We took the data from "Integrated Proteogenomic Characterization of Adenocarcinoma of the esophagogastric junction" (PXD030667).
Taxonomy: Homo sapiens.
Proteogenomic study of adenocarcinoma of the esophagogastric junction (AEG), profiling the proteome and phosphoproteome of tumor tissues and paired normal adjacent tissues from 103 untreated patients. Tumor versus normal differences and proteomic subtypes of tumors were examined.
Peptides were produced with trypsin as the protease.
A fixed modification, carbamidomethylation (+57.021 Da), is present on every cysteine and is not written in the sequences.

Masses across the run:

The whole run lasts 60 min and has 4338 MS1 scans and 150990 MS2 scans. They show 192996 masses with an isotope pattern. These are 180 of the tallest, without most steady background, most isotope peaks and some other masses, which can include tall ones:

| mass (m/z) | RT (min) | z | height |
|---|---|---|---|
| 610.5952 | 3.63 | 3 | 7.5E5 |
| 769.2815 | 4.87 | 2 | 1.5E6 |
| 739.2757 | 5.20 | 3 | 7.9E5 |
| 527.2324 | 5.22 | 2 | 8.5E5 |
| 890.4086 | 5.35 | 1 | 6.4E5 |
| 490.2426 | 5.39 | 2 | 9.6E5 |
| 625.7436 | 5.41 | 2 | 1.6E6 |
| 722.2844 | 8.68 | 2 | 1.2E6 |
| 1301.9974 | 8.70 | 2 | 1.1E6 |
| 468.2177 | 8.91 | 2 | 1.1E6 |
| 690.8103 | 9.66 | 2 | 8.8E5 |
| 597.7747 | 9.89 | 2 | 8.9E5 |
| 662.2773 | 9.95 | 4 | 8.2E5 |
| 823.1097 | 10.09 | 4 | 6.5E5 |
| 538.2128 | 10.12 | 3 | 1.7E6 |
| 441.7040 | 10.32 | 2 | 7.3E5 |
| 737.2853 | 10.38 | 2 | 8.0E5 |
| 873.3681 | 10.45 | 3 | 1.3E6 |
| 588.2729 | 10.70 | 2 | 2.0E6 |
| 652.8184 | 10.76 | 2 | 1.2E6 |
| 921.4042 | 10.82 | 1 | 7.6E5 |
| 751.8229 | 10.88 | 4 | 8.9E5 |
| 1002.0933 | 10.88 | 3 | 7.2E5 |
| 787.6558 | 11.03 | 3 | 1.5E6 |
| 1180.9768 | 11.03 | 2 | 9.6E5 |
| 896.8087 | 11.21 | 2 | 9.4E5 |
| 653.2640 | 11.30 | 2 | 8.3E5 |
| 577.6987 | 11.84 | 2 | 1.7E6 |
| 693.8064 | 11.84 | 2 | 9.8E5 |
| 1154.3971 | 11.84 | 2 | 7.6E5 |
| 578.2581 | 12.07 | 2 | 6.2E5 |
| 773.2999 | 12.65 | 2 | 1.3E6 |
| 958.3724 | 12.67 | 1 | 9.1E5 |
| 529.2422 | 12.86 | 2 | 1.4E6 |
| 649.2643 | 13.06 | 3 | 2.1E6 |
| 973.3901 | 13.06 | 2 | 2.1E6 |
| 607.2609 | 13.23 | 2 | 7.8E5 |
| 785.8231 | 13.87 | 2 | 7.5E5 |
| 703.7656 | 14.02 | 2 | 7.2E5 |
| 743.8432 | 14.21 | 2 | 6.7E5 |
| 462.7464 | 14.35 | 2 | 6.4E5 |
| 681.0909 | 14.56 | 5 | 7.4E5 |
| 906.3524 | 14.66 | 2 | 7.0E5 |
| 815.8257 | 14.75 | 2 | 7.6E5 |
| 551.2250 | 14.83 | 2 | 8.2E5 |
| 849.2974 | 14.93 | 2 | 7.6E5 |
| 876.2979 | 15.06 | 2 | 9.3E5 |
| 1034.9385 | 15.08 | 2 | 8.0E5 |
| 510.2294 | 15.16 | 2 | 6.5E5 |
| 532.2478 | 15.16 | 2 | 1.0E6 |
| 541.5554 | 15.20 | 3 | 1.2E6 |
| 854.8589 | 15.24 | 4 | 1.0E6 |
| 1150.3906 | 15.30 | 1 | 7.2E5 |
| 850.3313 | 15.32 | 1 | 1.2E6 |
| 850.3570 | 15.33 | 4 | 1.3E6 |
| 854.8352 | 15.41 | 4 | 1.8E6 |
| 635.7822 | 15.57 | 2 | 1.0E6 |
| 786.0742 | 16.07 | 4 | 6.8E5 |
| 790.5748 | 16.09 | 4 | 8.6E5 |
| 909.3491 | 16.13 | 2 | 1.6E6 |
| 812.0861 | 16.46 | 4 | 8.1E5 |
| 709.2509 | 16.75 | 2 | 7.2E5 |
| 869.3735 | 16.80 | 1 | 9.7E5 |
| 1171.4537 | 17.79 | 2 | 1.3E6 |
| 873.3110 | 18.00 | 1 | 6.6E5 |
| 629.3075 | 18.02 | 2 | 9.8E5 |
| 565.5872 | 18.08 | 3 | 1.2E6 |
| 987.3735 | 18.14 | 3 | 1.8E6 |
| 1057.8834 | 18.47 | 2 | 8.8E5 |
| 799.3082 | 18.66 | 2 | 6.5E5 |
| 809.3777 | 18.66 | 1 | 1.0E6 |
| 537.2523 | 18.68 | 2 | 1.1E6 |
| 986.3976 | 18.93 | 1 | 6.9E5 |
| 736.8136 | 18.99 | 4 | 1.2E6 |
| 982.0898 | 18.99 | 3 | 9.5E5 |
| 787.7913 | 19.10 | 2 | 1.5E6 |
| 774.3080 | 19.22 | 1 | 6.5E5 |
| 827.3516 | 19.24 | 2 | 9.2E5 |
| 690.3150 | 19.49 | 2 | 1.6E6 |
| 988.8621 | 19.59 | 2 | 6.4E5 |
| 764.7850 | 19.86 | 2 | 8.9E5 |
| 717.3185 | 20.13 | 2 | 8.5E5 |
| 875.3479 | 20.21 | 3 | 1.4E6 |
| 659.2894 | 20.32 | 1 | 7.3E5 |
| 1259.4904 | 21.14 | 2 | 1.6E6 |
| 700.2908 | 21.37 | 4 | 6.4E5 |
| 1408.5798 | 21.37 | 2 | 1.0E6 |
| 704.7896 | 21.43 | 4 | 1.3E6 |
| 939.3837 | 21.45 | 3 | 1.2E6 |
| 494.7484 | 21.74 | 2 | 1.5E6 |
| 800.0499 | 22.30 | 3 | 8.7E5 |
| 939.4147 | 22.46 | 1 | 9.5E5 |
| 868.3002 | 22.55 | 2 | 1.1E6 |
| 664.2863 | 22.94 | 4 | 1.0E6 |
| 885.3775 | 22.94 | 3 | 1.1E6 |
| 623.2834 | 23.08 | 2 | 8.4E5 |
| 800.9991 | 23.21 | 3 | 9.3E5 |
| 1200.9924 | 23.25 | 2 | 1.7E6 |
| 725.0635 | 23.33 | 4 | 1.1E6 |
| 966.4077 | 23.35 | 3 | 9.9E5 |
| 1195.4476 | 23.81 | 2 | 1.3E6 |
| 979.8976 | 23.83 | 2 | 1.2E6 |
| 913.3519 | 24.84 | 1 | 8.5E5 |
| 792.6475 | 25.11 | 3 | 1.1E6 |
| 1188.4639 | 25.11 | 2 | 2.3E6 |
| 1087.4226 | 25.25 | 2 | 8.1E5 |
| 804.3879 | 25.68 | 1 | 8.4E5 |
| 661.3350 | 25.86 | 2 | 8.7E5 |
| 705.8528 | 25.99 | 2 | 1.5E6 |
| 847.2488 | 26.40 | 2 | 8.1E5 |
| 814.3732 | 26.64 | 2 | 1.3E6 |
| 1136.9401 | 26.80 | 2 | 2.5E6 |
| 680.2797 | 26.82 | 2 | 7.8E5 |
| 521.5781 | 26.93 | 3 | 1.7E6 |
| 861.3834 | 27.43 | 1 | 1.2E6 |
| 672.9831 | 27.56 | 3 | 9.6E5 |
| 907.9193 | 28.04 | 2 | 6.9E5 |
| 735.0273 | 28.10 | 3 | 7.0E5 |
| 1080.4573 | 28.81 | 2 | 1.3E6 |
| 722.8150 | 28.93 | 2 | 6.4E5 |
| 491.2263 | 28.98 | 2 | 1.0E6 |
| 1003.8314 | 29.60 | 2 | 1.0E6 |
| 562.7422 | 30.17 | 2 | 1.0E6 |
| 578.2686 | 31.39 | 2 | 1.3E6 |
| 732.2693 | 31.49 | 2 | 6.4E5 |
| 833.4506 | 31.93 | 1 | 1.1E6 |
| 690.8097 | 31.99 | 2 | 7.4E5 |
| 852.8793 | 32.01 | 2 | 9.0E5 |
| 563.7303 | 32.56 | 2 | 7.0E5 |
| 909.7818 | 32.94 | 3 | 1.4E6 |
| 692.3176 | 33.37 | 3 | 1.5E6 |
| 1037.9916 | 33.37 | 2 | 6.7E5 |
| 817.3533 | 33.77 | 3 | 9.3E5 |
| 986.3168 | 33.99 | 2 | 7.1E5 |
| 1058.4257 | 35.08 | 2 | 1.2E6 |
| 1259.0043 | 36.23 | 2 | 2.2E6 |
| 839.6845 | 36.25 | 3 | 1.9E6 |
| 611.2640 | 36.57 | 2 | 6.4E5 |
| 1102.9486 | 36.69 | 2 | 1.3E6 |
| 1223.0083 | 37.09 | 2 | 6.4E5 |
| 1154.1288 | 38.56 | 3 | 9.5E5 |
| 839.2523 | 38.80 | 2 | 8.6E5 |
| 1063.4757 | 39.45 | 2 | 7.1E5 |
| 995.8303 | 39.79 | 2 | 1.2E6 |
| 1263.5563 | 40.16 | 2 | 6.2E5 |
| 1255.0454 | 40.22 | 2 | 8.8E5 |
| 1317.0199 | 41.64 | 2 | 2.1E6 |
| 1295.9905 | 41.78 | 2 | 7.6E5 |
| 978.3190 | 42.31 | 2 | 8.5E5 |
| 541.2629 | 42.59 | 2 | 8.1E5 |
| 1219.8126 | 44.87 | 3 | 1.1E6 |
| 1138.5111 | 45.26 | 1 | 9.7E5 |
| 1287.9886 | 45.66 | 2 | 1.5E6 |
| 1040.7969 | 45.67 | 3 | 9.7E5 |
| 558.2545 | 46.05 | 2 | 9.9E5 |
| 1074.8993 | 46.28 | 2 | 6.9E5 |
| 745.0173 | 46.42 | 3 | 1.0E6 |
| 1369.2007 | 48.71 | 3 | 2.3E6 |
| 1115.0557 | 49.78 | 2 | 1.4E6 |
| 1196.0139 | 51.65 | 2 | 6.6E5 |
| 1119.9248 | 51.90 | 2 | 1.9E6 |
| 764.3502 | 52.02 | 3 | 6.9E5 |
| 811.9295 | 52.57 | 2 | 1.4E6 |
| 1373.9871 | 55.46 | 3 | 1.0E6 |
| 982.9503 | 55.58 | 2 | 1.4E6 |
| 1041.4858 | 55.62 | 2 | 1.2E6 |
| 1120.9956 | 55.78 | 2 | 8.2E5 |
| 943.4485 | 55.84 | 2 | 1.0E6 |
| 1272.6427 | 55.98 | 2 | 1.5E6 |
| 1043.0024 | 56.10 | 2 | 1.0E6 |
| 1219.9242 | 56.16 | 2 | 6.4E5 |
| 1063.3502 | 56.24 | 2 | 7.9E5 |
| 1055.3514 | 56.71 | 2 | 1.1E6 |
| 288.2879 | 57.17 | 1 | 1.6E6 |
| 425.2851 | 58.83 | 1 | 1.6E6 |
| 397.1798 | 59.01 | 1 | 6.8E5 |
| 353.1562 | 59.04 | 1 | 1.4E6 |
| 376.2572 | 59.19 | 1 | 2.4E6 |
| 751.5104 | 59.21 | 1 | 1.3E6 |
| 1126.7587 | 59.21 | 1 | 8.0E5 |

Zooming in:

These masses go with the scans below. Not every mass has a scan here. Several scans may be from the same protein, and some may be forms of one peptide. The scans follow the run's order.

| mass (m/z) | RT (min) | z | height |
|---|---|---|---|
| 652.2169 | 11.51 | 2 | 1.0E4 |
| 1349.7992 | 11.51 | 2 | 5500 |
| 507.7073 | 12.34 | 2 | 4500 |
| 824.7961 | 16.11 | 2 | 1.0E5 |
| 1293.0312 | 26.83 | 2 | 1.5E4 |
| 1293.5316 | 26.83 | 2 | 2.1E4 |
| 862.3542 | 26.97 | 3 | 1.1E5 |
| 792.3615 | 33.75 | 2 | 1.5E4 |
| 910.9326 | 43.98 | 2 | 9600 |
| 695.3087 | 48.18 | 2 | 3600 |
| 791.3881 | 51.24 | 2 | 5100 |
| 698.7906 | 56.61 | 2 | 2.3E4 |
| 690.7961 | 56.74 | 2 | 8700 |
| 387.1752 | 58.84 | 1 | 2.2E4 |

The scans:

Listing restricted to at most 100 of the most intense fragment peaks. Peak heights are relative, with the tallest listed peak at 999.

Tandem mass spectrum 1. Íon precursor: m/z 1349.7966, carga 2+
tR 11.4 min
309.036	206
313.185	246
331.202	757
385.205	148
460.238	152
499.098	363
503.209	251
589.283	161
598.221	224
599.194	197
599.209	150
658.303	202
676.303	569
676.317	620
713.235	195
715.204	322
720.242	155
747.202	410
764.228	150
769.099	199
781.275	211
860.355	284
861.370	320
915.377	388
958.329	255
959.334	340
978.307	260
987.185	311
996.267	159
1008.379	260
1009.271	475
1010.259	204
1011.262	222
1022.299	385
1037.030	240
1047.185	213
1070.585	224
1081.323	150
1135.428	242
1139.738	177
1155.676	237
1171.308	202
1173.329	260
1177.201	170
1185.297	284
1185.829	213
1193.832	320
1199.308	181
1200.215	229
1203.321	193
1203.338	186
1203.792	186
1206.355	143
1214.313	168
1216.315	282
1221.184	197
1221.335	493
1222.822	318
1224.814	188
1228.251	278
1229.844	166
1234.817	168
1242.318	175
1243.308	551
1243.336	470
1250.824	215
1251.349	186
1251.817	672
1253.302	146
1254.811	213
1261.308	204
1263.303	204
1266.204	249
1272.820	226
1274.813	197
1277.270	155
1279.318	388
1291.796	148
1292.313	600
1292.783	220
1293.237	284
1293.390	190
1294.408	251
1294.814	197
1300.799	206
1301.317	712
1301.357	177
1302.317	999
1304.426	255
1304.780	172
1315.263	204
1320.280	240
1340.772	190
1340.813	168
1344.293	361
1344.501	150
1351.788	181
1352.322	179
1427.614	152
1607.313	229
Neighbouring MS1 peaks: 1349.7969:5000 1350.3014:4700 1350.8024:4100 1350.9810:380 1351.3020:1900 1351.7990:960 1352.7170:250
Peptide call: unknown

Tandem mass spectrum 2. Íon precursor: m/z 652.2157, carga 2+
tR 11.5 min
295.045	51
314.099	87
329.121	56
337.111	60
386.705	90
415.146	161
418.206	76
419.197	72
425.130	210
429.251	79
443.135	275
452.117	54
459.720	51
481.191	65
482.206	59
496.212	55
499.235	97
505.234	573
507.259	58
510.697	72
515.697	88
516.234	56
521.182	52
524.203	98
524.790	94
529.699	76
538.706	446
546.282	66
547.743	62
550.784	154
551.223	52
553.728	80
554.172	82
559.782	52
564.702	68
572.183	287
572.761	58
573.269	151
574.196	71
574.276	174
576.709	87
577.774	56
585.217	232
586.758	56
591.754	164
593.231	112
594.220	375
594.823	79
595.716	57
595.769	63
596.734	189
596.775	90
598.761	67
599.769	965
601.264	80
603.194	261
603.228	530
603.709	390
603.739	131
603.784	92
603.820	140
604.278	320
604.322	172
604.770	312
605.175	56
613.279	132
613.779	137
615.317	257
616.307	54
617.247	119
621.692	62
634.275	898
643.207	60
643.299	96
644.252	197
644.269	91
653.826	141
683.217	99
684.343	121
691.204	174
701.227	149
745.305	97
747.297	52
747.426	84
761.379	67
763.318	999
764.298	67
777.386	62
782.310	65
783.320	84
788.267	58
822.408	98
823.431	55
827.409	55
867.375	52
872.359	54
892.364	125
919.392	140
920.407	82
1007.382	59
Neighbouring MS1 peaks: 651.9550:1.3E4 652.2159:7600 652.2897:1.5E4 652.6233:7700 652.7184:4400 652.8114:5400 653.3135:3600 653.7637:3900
Peptide call: [+42.0106]-SDS[+79.9663]EEESQDR [0.90]; alternatively [+42.0106]-S[+79.9663]DSEEESQDR [0.05]
Source protein: Ras-related protein Rab-28 (RAB28, P51157)
Annotated peaks for the first candidate:
418.206,y3
505.234,y4
634.275,y5
763.318,y6
892.364,y7
617.247,y5-NH3
745.305,y6-H2O
481.191,y8-H3PO4^2
521.182,y8-H2O^2
538.706,y9-H3PO4^2
314.099,b3-H3PO4
443.135,b4-H3PO4
572.183,b5-H3PO4
701.227,b6-H3PO4
603.228,precursor-H3PO4^2
643.207,precursor-H2O^2

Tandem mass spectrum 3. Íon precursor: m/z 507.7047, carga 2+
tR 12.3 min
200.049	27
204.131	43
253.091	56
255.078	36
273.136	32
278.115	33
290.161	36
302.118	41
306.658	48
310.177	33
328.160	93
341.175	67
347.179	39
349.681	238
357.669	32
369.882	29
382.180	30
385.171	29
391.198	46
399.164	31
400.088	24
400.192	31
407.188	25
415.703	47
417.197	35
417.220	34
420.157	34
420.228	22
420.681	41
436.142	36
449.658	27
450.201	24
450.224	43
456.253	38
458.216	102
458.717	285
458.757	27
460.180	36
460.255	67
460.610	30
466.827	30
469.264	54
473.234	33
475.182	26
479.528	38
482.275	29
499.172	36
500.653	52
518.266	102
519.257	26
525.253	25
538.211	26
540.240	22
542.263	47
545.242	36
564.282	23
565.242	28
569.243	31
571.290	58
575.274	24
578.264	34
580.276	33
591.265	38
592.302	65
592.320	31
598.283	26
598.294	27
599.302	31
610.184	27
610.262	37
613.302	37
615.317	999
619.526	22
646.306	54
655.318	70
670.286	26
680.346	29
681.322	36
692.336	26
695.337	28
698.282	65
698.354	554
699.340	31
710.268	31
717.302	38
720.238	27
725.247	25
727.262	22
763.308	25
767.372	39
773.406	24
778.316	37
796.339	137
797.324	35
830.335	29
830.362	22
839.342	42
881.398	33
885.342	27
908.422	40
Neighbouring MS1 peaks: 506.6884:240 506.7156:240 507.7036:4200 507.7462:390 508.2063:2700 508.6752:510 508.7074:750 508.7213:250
Peptide call: SMT[+79.9663]PTQNR [0.99]
Source protein: Tumor necrosis factor receptor superfamily member 21 (TNFRSF21, O75509)
Annotated peaks:
417.220,y3
518.266,y4
615.317,y5
796.339,y6
400.088,b3
400.192,y3-NH3
598.294,y5-NH3
698.354,y6-H3PO4
778.316,y6-H2O
349.681,y6-H3PO4^2
302.118,b3-H3PO4
399.164,b4-H3PO4
458.717,precursor-H3PO4^2

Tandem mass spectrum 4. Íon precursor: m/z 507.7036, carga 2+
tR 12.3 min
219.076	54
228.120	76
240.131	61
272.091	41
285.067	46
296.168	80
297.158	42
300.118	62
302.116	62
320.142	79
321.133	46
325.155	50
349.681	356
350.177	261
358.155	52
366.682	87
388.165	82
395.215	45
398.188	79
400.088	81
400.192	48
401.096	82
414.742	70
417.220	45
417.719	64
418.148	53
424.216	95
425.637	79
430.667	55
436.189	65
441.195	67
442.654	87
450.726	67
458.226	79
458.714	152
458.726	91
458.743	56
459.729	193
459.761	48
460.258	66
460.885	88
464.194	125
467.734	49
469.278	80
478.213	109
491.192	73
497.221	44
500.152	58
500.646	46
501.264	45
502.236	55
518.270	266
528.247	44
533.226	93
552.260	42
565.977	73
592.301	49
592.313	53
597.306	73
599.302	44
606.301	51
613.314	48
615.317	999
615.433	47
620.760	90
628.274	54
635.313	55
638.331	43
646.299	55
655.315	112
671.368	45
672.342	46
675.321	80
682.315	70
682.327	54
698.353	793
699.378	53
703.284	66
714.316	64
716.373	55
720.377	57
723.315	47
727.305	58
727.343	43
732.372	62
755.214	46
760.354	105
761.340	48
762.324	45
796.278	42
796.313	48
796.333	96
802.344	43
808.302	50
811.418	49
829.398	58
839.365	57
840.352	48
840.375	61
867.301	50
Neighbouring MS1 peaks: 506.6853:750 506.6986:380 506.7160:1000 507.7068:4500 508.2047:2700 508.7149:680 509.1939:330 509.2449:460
The same precursor as scan 3 and at about the same time. Shared peaks include that scan's b3, y3, y4, y5 and y6.
Peptide call: SMT[+79.9663]PTQNR [0.98]
Source protein: Tumor necrosis factor receptor superfamily member 21 (TNFRSF21, O75509)
Annotated peaks:
417.220,y3
518.270,y4
615.317,y5
796.333,y6
464.194,y7^2
219.076,b2
400.088,b3
400.192,y3-NH3
597.306,y5-H2O
698.353,y6-H3PO4
349.681,y6-H3PO4^2
829.398,y7-H3PO4
302.116,b3-H3PO4
628.274,b6-H3PO4
458.714,precursor-H3PO4^2

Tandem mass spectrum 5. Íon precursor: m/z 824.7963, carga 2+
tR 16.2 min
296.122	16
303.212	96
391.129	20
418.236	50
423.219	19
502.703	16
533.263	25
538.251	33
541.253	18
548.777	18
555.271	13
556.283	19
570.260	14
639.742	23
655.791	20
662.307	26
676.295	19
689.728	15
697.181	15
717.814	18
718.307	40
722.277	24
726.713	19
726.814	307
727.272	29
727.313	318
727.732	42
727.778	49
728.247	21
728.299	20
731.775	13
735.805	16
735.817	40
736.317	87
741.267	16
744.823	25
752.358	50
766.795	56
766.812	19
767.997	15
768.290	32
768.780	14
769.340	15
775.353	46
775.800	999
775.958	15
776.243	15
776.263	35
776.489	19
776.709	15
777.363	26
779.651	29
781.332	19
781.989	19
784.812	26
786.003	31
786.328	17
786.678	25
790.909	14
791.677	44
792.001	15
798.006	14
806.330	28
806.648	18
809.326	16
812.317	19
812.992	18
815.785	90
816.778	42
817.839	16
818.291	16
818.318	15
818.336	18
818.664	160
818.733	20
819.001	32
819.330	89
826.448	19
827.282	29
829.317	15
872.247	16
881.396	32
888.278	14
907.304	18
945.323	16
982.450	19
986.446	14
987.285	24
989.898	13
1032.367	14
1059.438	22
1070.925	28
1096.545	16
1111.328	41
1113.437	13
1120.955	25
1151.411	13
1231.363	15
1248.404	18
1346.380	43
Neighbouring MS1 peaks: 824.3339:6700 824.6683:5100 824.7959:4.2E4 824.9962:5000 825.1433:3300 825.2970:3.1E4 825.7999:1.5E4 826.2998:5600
Peptide call: no peptide assigned

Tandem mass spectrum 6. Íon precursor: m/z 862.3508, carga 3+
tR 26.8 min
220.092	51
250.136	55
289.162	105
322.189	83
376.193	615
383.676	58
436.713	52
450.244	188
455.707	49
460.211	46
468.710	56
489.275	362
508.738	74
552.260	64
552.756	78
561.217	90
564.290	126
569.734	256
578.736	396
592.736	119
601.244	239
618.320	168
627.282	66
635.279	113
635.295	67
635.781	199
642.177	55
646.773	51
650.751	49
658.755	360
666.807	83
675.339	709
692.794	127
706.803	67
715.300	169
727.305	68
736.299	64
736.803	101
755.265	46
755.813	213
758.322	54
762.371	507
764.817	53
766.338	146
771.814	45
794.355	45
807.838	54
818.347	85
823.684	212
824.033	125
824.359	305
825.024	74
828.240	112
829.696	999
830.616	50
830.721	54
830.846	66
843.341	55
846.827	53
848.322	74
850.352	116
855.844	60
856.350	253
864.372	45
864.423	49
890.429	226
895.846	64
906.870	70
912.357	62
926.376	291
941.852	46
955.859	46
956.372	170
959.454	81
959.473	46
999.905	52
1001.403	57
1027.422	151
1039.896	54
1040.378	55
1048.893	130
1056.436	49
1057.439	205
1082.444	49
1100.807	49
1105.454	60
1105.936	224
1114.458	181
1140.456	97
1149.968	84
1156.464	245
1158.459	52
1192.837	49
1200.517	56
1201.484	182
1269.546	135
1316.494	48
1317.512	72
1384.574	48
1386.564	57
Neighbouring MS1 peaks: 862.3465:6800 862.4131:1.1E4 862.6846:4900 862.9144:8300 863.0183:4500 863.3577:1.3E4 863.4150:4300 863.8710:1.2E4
Peptide call: HALQNSDCTELDSGS[+79.9663]QSGELSNR [0.98]
Source protein: Isoform 2 of Caspase recruitment domain-containing protein 19 (CARD19, Q96LW7-2)
Annotated peaks:
289.162,y2
376.193,y3
489.275,y4
618.320,y5
675.339,y6
762.371,y7
890.429,y8
1057.439,y9
1114.458,y10
1201.484,y11
601.244,y11^2
1316.494,y12
658.755,y12^2
715.300,y13^2
322.189,b3
450.244,b4
564.290,b5
766.338,b7
383.676,b7^2
926.376,b8
1027.422,b9
1156.464,b10
578.736,b10^2
1269.546,b11
635.279,b11^2
1384.574,b12
692.794,b12^2
736.299,b13^2
764.817,b14^2
848.322,b15^2
912.357,b16^2
955.859,b17^2
1048.893,b19^2
436.713,y8-H2O^2
959.454,y9-H3PO4
508.738,y10-H3PO4^2
552.260,y11-H3PO4^2
592.736,y11-NH3^2
569.734,b10-H2O^2
727.305,b13-H2O^2
755.813,b14-H2O^2
906.870,b17-H3PO4^2
999.905,b19-H3PO4^2
1039.896,b19-H2O^2
1040.378,b19-NH3^2
1056.436,b20-H3PO4^2
829.696,precursor-H3PO4^3
856.350,precursor-H2O^3
736.803,b13^2 M+1

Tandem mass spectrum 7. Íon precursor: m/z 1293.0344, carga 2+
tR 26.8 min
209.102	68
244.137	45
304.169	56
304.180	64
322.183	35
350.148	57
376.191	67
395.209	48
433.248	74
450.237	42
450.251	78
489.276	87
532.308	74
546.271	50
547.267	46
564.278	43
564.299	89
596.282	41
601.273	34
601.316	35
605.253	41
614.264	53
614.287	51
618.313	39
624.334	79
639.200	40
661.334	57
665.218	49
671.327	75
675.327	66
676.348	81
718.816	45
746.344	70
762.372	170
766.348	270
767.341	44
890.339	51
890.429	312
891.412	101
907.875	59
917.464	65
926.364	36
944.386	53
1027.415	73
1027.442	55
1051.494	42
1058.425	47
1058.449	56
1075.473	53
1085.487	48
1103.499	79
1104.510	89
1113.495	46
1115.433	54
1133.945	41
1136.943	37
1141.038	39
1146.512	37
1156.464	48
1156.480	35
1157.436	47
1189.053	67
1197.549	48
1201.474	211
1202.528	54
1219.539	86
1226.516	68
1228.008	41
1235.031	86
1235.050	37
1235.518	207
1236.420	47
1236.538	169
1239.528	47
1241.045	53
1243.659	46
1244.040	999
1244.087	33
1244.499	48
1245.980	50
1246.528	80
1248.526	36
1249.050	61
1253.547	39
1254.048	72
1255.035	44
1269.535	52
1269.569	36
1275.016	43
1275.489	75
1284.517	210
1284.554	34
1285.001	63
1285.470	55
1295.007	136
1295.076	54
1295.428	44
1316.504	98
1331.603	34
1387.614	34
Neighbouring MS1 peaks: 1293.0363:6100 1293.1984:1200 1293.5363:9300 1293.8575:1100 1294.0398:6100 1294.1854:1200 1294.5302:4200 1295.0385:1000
Peptide call: HALQNSDCTELDSGS[+79.9663]QSGELSNR [0.50]; alternatively HALQNSDCTELDS[+79.9663]GSQSGELSNR [0.50]
Source protein: Isoform 2 of Caspase recruitment domain-containing protein 19 (CARD19, Q96LW7-2)
Annotated peaks for the first candidate:
376.191,y3
489.276,y4
618.313,y5
675.327,y6
762.372,y7
890.429,y8
1201.474,y11
1316.504,y12
209.102,b2
322.183,b3
450.251,b4
564.299,b5
766.348,b7
926.364,b8
1027.415,b9
1156.464,b10
1269.569,b11
1103.499,y11-H3PO4
1331.603,y13-H3PO4
304.180,b3-H2O
546.271,b5-H2O
547.267,b5-NH3
1244.040,precursor-H3PO4^2
1284.517,precursor-NH3^2
1104.510,y11-H3PO4 M+1

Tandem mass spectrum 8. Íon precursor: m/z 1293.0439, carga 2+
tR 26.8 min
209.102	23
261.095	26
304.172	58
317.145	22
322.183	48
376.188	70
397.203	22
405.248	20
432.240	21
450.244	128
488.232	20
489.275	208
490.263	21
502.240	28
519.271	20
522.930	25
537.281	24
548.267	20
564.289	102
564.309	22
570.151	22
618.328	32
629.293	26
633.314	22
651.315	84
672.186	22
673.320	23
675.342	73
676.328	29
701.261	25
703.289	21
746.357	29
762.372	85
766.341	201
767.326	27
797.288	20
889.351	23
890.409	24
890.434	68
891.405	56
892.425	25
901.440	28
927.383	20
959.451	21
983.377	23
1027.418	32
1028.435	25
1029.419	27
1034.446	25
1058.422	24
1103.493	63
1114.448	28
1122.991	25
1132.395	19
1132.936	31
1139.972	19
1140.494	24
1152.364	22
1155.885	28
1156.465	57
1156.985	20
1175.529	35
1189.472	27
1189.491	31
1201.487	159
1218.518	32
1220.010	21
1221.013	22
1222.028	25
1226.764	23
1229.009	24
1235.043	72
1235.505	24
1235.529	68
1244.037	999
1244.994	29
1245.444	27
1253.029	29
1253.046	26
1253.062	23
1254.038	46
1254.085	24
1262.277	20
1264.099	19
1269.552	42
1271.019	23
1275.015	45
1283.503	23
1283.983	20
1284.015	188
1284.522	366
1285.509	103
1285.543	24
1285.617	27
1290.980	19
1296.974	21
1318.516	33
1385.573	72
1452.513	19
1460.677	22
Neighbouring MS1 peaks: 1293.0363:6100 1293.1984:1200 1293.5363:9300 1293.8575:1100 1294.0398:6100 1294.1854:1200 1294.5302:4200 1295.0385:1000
Same neutral mass as scan 6, at another charge and at about the same time. Recurring here: scan 6's y3, y4, y5, y6, y7, y8, y10 and y11.
Peptide call: HALQNSDCTELDSGS[+79.9663]QSGELSNR [0.95]
Source protein: Isoform 2 of Caspase recruitment domain-containing protein 19 (CARD19, Q96LW7-2)
Annotated peaks:
376.188,y3
489.275,y4
618.328,y5
675.342,y6
762.372,y7
890.434,y8
1114.448,y10
1201.487,y11
209.102,b2
322.183,b3
450.244,b4
564.289,b5
651.315,b6
766.341,b7
1027.418,b9
1156.465,b10
1269.552,b11
959.451,y9-H3PO4
1103.493,y11-H3PO4
1218.518,y12-H3PO4
1460.677,y14-H3PO4
1175.529,y22-H3PO4^2
304.172,b3-H2O
432.240,b4-H2O
633.314,b6-H2O
1156.985,b22-H3PO4^2
1244.037,precursor-H3PO4^2
1284.015,precursor-H2O^2
1284.522,precursor-NH3^2

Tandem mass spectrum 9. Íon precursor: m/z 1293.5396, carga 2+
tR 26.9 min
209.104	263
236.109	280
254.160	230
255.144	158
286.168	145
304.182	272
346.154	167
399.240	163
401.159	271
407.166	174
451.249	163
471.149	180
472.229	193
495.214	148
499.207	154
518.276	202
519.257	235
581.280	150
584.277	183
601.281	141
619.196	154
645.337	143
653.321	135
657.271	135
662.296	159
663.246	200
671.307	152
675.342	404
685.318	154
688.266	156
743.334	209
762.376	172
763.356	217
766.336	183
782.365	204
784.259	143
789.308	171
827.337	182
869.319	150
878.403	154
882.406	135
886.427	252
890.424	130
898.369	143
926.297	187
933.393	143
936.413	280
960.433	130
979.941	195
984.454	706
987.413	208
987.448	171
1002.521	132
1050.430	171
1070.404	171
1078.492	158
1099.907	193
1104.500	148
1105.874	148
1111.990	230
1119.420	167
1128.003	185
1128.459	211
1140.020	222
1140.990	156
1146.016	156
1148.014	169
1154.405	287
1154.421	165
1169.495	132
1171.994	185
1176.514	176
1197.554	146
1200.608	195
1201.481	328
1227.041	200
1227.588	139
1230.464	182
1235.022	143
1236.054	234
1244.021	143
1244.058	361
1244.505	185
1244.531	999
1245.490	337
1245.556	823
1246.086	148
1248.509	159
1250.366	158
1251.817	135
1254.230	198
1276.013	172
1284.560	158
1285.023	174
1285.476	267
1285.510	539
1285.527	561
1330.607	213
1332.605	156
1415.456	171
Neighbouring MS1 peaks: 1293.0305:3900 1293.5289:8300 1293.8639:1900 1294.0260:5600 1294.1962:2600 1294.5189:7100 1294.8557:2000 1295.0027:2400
Peptide call: HALQNSDCTELDS[+79.9663]GSQSGELSNR as its M+1 isotope [0.35]; alternatively HALQNSDCTELDSGS[+79.9663]QSGELSNR as its M+1 isotope [0.25]
Source protein: Isoform 2 of Caspase recruitment domain-containing protein 19 (CARD19, Q96LW7-2), if the peptide is right
Annotated peaks for the first candidate:
675.342,y6
762.376,y7
890.424,y8
1201.481,y11
209.104,b2
766.336,b7
960.433,y9-NH3
304.182,b3-H2O
1244.058,precursor-H3PO4^2

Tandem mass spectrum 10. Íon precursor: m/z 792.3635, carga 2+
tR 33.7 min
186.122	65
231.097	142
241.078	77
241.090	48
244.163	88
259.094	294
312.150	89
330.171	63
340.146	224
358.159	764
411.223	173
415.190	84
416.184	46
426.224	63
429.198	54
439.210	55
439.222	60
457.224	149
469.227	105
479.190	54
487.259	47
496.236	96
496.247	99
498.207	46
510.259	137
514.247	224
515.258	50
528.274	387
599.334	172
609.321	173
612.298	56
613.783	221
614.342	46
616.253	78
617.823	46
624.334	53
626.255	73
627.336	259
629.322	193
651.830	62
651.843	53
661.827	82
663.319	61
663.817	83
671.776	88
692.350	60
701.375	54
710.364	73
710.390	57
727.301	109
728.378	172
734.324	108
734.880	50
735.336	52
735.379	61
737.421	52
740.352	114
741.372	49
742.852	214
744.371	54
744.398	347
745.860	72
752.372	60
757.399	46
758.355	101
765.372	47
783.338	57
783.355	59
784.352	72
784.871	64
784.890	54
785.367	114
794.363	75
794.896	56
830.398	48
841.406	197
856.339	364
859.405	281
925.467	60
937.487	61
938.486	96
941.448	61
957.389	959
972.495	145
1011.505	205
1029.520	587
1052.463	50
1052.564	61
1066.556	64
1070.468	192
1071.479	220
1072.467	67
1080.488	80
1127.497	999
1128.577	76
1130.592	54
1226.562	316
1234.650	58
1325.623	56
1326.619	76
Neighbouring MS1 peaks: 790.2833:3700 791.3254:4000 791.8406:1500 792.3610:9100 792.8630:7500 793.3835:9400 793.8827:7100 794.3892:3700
Peptide call: EEVVGLTETSS[+79.9663]QPK [0.55]; alternatively EEVVGLTETS[+79.9663]SQPK [0.40]
Source protein: B-lymphocyte antigen CD20 (MS4A1, P11836)
Annotated peaks for the first candidate:
244.163,y2
626.255,y5
727.301,y6
856.339,y7
957.389,y8
479.190,y8^2
1070.468,y9
1127.497,y10
1226.562,y11
613.783,y11^2
1325.623,y12
663.319,y12^2
259.094,b2
358.159,b3
457.224,b4
514.247,b5
627.336,b6
728.378,b7
528.274,y5-H3PO4
629.322,y6-H3PO4
758.355,y7-H3PO4
859.405,y8-H3PO4
972.495,y9-H3PO4
1052.463,y9-H2O
1029.520,y10-H3PO4
515.258,y10-H3PO4^2
1128.577,y11-H3PO4
241.078,b2-H2O
340.146,b3-H2O
439.222,b4-H2O
496.236,b5-H2O
609.321,b6-H2O
710.364,b7-H2O
231.097,a2
330.171,a3
599.334,a6
783.355,precursor-H2O^2
663.817,y12^2 M+1
1071.479,y9 M+1
1326.619,y12 M+1

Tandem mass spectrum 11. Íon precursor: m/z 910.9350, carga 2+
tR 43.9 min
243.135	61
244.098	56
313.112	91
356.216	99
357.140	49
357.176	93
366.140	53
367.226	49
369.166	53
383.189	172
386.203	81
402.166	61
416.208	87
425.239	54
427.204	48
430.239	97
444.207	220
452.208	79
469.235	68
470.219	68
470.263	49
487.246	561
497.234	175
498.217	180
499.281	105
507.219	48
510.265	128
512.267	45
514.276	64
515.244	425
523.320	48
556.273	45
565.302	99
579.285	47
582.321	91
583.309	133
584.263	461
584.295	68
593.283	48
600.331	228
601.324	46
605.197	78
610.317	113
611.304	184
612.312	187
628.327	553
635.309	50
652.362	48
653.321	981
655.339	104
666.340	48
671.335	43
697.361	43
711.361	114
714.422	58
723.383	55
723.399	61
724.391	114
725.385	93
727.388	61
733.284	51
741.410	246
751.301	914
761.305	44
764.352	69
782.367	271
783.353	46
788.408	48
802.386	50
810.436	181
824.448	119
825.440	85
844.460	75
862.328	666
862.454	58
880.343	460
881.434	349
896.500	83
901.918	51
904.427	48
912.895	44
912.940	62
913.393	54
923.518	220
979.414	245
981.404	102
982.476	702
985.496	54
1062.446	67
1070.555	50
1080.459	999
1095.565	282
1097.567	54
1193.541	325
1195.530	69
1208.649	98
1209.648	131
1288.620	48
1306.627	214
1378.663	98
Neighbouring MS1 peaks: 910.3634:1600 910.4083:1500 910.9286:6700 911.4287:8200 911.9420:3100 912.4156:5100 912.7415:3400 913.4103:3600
Peptide call: LENSALLTVEPS[+79.9663]PQDK [0.99]
Source protein: Tumor necrosis factor receptor superfamily member 21 (TNFRSF21, O75509)
Annotated peaks:
487.246,y4
751.301,y6
880.343,y7
979.414,y8
1080.459,y9
1193.541,y10
1306.627,y11
243.135,b2
357.176,b3
444.207,b4
515.244,b5
628.327,b6
741.410,b7
469.235,y4-H2O
470.219,y4-NH3
556.273,y5-H3PO4
653.321,y6-H3PO4
733.284,y6-H2O
782.367,y7-H3PO4
862.328,y7-H2O
881.434,y8-H3PO4
982.476,y9-H3PO4
1062.446,y9-H2O
1095.565,y10-H3PO4
1208.649,y11-H3PO4
1288.620,y11-H2O
497.234,b5-H2O
498.217,b5-NH3
610.317,b6-H2O
611.304,b6-NH3
723.399,b7-H2O
724.391,b7-NH3
824.448,b8-H2O
825.440,b8-NH3
923.518,b9-H2O
600.331,a6
386.203,internal NSAL
605.197,internal PS[+79.9663]PQD
1209.648,y11-H3PO4 M+1

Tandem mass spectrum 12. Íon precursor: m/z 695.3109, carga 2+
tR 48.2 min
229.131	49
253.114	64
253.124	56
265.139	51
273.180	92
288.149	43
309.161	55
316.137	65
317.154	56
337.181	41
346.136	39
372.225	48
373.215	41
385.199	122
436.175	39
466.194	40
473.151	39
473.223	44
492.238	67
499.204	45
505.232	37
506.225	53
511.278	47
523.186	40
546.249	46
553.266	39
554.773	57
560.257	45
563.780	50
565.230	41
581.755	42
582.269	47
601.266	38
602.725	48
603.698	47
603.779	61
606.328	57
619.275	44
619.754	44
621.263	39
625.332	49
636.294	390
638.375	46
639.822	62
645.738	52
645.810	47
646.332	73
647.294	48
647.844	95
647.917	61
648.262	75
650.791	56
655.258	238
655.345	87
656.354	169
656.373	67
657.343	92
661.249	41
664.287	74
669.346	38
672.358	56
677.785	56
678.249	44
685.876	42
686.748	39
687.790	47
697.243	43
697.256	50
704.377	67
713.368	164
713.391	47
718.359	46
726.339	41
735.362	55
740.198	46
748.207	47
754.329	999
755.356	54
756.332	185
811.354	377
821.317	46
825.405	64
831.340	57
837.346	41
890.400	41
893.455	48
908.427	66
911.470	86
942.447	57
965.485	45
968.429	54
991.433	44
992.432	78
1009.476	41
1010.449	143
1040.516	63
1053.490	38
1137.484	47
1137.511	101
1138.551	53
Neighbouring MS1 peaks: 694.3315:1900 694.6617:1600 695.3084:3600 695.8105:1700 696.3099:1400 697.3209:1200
Peptide call: RMS[+79.9663]SLVGPTQSF [0.55]; alternatively RMSS[+79.9663]LVGPTQSF [0.45]
Source protein: B-lymphocyte antigen CD20 (MS4A1, P11836)
Annotated peaks for the first candidate:
253.114,y2
636.294,y6
735.362,y7
288.149,b2
655.258,b5
754.329,b6
811.354,b7
505.232,b9^2
1137.511,b10
619.275,y6-NH3
656.354,b6-H3PO4
713.368,b7-H3PO4
890.400,b8-H2O
911.470,b9-H3PO4
991.433,b9-H2O
992.432,b9-NH3
560.257,b10-H2O^2
563.780,b11-H3PO4^2
603.779,b11-H2O^2
726.339,a6
646.332,precursor-H3PO4^2

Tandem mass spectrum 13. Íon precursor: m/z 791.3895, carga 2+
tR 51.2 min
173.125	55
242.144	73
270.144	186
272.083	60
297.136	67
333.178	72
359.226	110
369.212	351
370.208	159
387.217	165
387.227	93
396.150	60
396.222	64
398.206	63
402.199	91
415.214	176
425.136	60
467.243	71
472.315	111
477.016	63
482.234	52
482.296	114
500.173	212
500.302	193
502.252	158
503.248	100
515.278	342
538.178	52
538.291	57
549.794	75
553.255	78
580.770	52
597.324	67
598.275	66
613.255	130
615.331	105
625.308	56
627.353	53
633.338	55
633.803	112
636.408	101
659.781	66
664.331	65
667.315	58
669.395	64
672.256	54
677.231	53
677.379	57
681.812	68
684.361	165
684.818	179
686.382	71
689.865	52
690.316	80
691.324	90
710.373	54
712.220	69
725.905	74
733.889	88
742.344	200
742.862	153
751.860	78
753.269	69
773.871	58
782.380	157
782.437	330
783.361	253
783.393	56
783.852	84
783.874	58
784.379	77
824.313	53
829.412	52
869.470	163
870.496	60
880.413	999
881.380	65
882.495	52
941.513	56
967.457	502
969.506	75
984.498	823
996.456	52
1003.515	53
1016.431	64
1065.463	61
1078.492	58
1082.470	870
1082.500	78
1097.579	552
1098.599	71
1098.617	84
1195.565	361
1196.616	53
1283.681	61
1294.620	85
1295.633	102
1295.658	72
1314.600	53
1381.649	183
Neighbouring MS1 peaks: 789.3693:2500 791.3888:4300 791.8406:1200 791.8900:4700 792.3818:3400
Peptide call: SISVIDSPGILS[+79.9663]GEK [0.99]
Source protein: EH domain-containing protein 4 (EHD4, Q9H223)
Annotated peaks:
333.178,y3
500.173,y4
613.255,y5
783.361,y7
880.413,y8
967.457,y9
1082.470,y10
1195.565,y11
598.275,y11^2
1294.620,y12
1381.649,y13
691.324,y13^2
387.227,b4
500.302,b5
615.331,b6
969.506,b10
402.199,y4-H3PO4
515.278,y5-H3PO4
782.437,y8-H3PO4
869.470,y9-H3PO4
984.498,y10-H3PO4
1065.463,y10-NH3
1097.579,y11-H3PO4
1283.681,y13-H3PO4
270.144,b3-H2O
369.212,b4-H2O
482.296,b5-H2O
597.324,b6-H2O
684.361,b7-H2O
173.125,a2
359.226,a4
782.380,precursor-H2O^2
415.214,internal SVID
1295.633,y12 M+1

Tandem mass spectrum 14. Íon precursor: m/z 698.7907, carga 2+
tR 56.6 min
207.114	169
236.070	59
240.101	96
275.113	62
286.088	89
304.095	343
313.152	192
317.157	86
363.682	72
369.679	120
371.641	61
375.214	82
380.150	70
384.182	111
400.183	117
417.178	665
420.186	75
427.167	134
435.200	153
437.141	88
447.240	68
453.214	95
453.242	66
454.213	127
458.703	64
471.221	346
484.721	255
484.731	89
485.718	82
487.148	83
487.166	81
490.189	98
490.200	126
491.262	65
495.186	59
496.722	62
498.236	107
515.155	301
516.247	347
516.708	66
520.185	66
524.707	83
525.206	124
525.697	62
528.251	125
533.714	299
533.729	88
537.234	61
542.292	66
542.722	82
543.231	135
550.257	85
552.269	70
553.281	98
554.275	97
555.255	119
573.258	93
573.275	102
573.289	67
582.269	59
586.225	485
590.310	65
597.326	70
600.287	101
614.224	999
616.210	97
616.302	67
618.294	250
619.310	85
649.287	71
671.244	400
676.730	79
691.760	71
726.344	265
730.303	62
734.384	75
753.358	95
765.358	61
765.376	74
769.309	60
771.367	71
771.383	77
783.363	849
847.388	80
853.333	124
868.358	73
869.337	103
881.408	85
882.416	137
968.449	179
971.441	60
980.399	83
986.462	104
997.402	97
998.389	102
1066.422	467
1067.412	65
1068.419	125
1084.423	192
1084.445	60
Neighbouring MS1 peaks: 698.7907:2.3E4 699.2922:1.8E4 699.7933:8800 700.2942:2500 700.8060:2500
Peptide call: M[+15.9949]S[+79.9663]SLVGPTQSFF [0.50]; alternatively M[+15.9949]SS[+79.9663]LVGPTQSFF [0.45]
Source protein: B-lymphocyte antigen CD20 (MS4A1, P11836)
Annotated peaks for the first candidate:
313.152,y2
400.183,y3
528.251,y4
726.344,y6
783.363,y7
515.155,b4
614.224,b5
671.244,b6
869.337,b8
997.402,b9
1084.445,b10
765.358,y7-H2O
304.095,b3-H3PO4
417.178,b4-H3PO4
516.247,b5-H3PO4
573.275,b6-H3PO4
771.367,b8-H3PO4
986.462,b10-H3PO4
1066.422,b10-H2O
1067.412,b10-NH3
586.225,a5

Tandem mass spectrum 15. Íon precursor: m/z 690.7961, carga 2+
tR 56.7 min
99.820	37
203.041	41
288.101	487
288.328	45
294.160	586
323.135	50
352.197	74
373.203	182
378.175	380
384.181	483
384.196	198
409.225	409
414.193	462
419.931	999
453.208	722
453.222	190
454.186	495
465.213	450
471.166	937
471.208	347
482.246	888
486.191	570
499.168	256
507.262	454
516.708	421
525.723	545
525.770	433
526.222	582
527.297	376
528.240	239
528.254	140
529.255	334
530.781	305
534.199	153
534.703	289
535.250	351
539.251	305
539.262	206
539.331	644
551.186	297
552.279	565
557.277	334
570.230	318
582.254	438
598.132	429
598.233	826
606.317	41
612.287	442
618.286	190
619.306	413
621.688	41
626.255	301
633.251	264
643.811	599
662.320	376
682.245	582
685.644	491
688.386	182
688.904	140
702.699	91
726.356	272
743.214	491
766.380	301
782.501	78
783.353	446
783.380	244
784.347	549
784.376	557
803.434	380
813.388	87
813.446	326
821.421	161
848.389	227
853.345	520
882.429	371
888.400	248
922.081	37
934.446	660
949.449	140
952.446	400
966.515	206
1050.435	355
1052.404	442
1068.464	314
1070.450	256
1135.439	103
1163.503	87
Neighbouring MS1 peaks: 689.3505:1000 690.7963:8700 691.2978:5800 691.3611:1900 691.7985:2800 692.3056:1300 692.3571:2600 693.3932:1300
Peptide call: MS[+79.9663]SLVGPTQSFF [0.30]; alternatively MSS[+79.9663]LVGPTQSFF [0.30]
Source protein: B-lymphocyte antigen CD20 (MS4A1, P11836), if the peptide is right
Annotated peaks for the first candidate:
528.240,y4
726.356,y6
783.380,y7
882.429,y8
499.168,b4
598.233,b5
853.345,b8
1068.464,b10
288.101,b3-H3PO4
557.277,b6-H3PO4
1050.435,b10-H2O

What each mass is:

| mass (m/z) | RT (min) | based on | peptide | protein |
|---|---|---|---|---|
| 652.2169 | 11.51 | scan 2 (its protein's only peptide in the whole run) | [+42.0106]-SDS[+79.9663]EEESQDR (site uncertain) | RAB28 (rests on one peptide) |
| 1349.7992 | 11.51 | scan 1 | unknown | - |
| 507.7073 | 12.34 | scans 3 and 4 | SMT[+79.9663]PTQNR | TNFRSF21 |
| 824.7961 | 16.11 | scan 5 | unknown | - |
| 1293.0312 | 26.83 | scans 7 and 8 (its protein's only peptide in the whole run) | HALQNSDCTELDSGS[+79.9663]QSGELSNR | CARD19 (rests on one peptide) |
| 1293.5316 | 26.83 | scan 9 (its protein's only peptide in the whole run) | HALQNSDCTELDS[+79.9663]GSQSGELSNR as its M+1 isotope (only a guess) | CARD19, if the peptide is right (rests on one peptide) |
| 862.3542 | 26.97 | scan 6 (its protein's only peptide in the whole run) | HALQNSDCTELDSGS[+79.9663]QSGELSNR | CARD19 (rests on one peptide) |
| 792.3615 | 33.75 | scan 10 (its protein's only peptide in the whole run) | EEVVGLTETSS[+79.9663]QPK (site uncertain) | MS4A1 (rests on one peptide) |
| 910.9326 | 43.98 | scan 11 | LENSALLTVEPS[+79.9663]PQDK | TNFRSF21 |
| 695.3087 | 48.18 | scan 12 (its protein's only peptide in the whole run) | RMS[+79.9663]SLVGPTQSF (site uncertain) | MS4A1 (rests on one peptide) |
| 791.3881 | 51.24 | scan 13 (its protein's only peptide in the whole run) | SISVIDSPGILS[+79.9663]GEK | EHD4 (rests on one peptide) |
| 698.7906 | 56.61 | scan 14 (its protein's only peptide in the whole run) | M[+15.9949]S[+79.9663]SLVGPTQSFF (site uncertain) | MS4A1 (rests on one peptide) |
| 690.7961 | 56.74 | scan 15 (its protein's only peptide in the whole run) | MS[+79.9663]SLVGPTQSFF (only a guess) | MS4A1, if the peptide is right (rests on one peptide) |
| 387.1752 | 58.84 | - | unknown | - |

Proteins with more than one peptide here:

- Scans 3, 4 and 11: 2 peptides of Tumor necrosis factor receptor superfamily member 21 (TNFRSF21, O75509). These scans cover residues 397-404 and 530-545 of its 655 residues.
- Scans 10, 12 and 14: 3 peptides of B-lymphocyte antigen CD20 (MS4A1, P11836). These scans cover residues 33-45 and 244-257 of its 297 residues. Scan 15 may belong here too.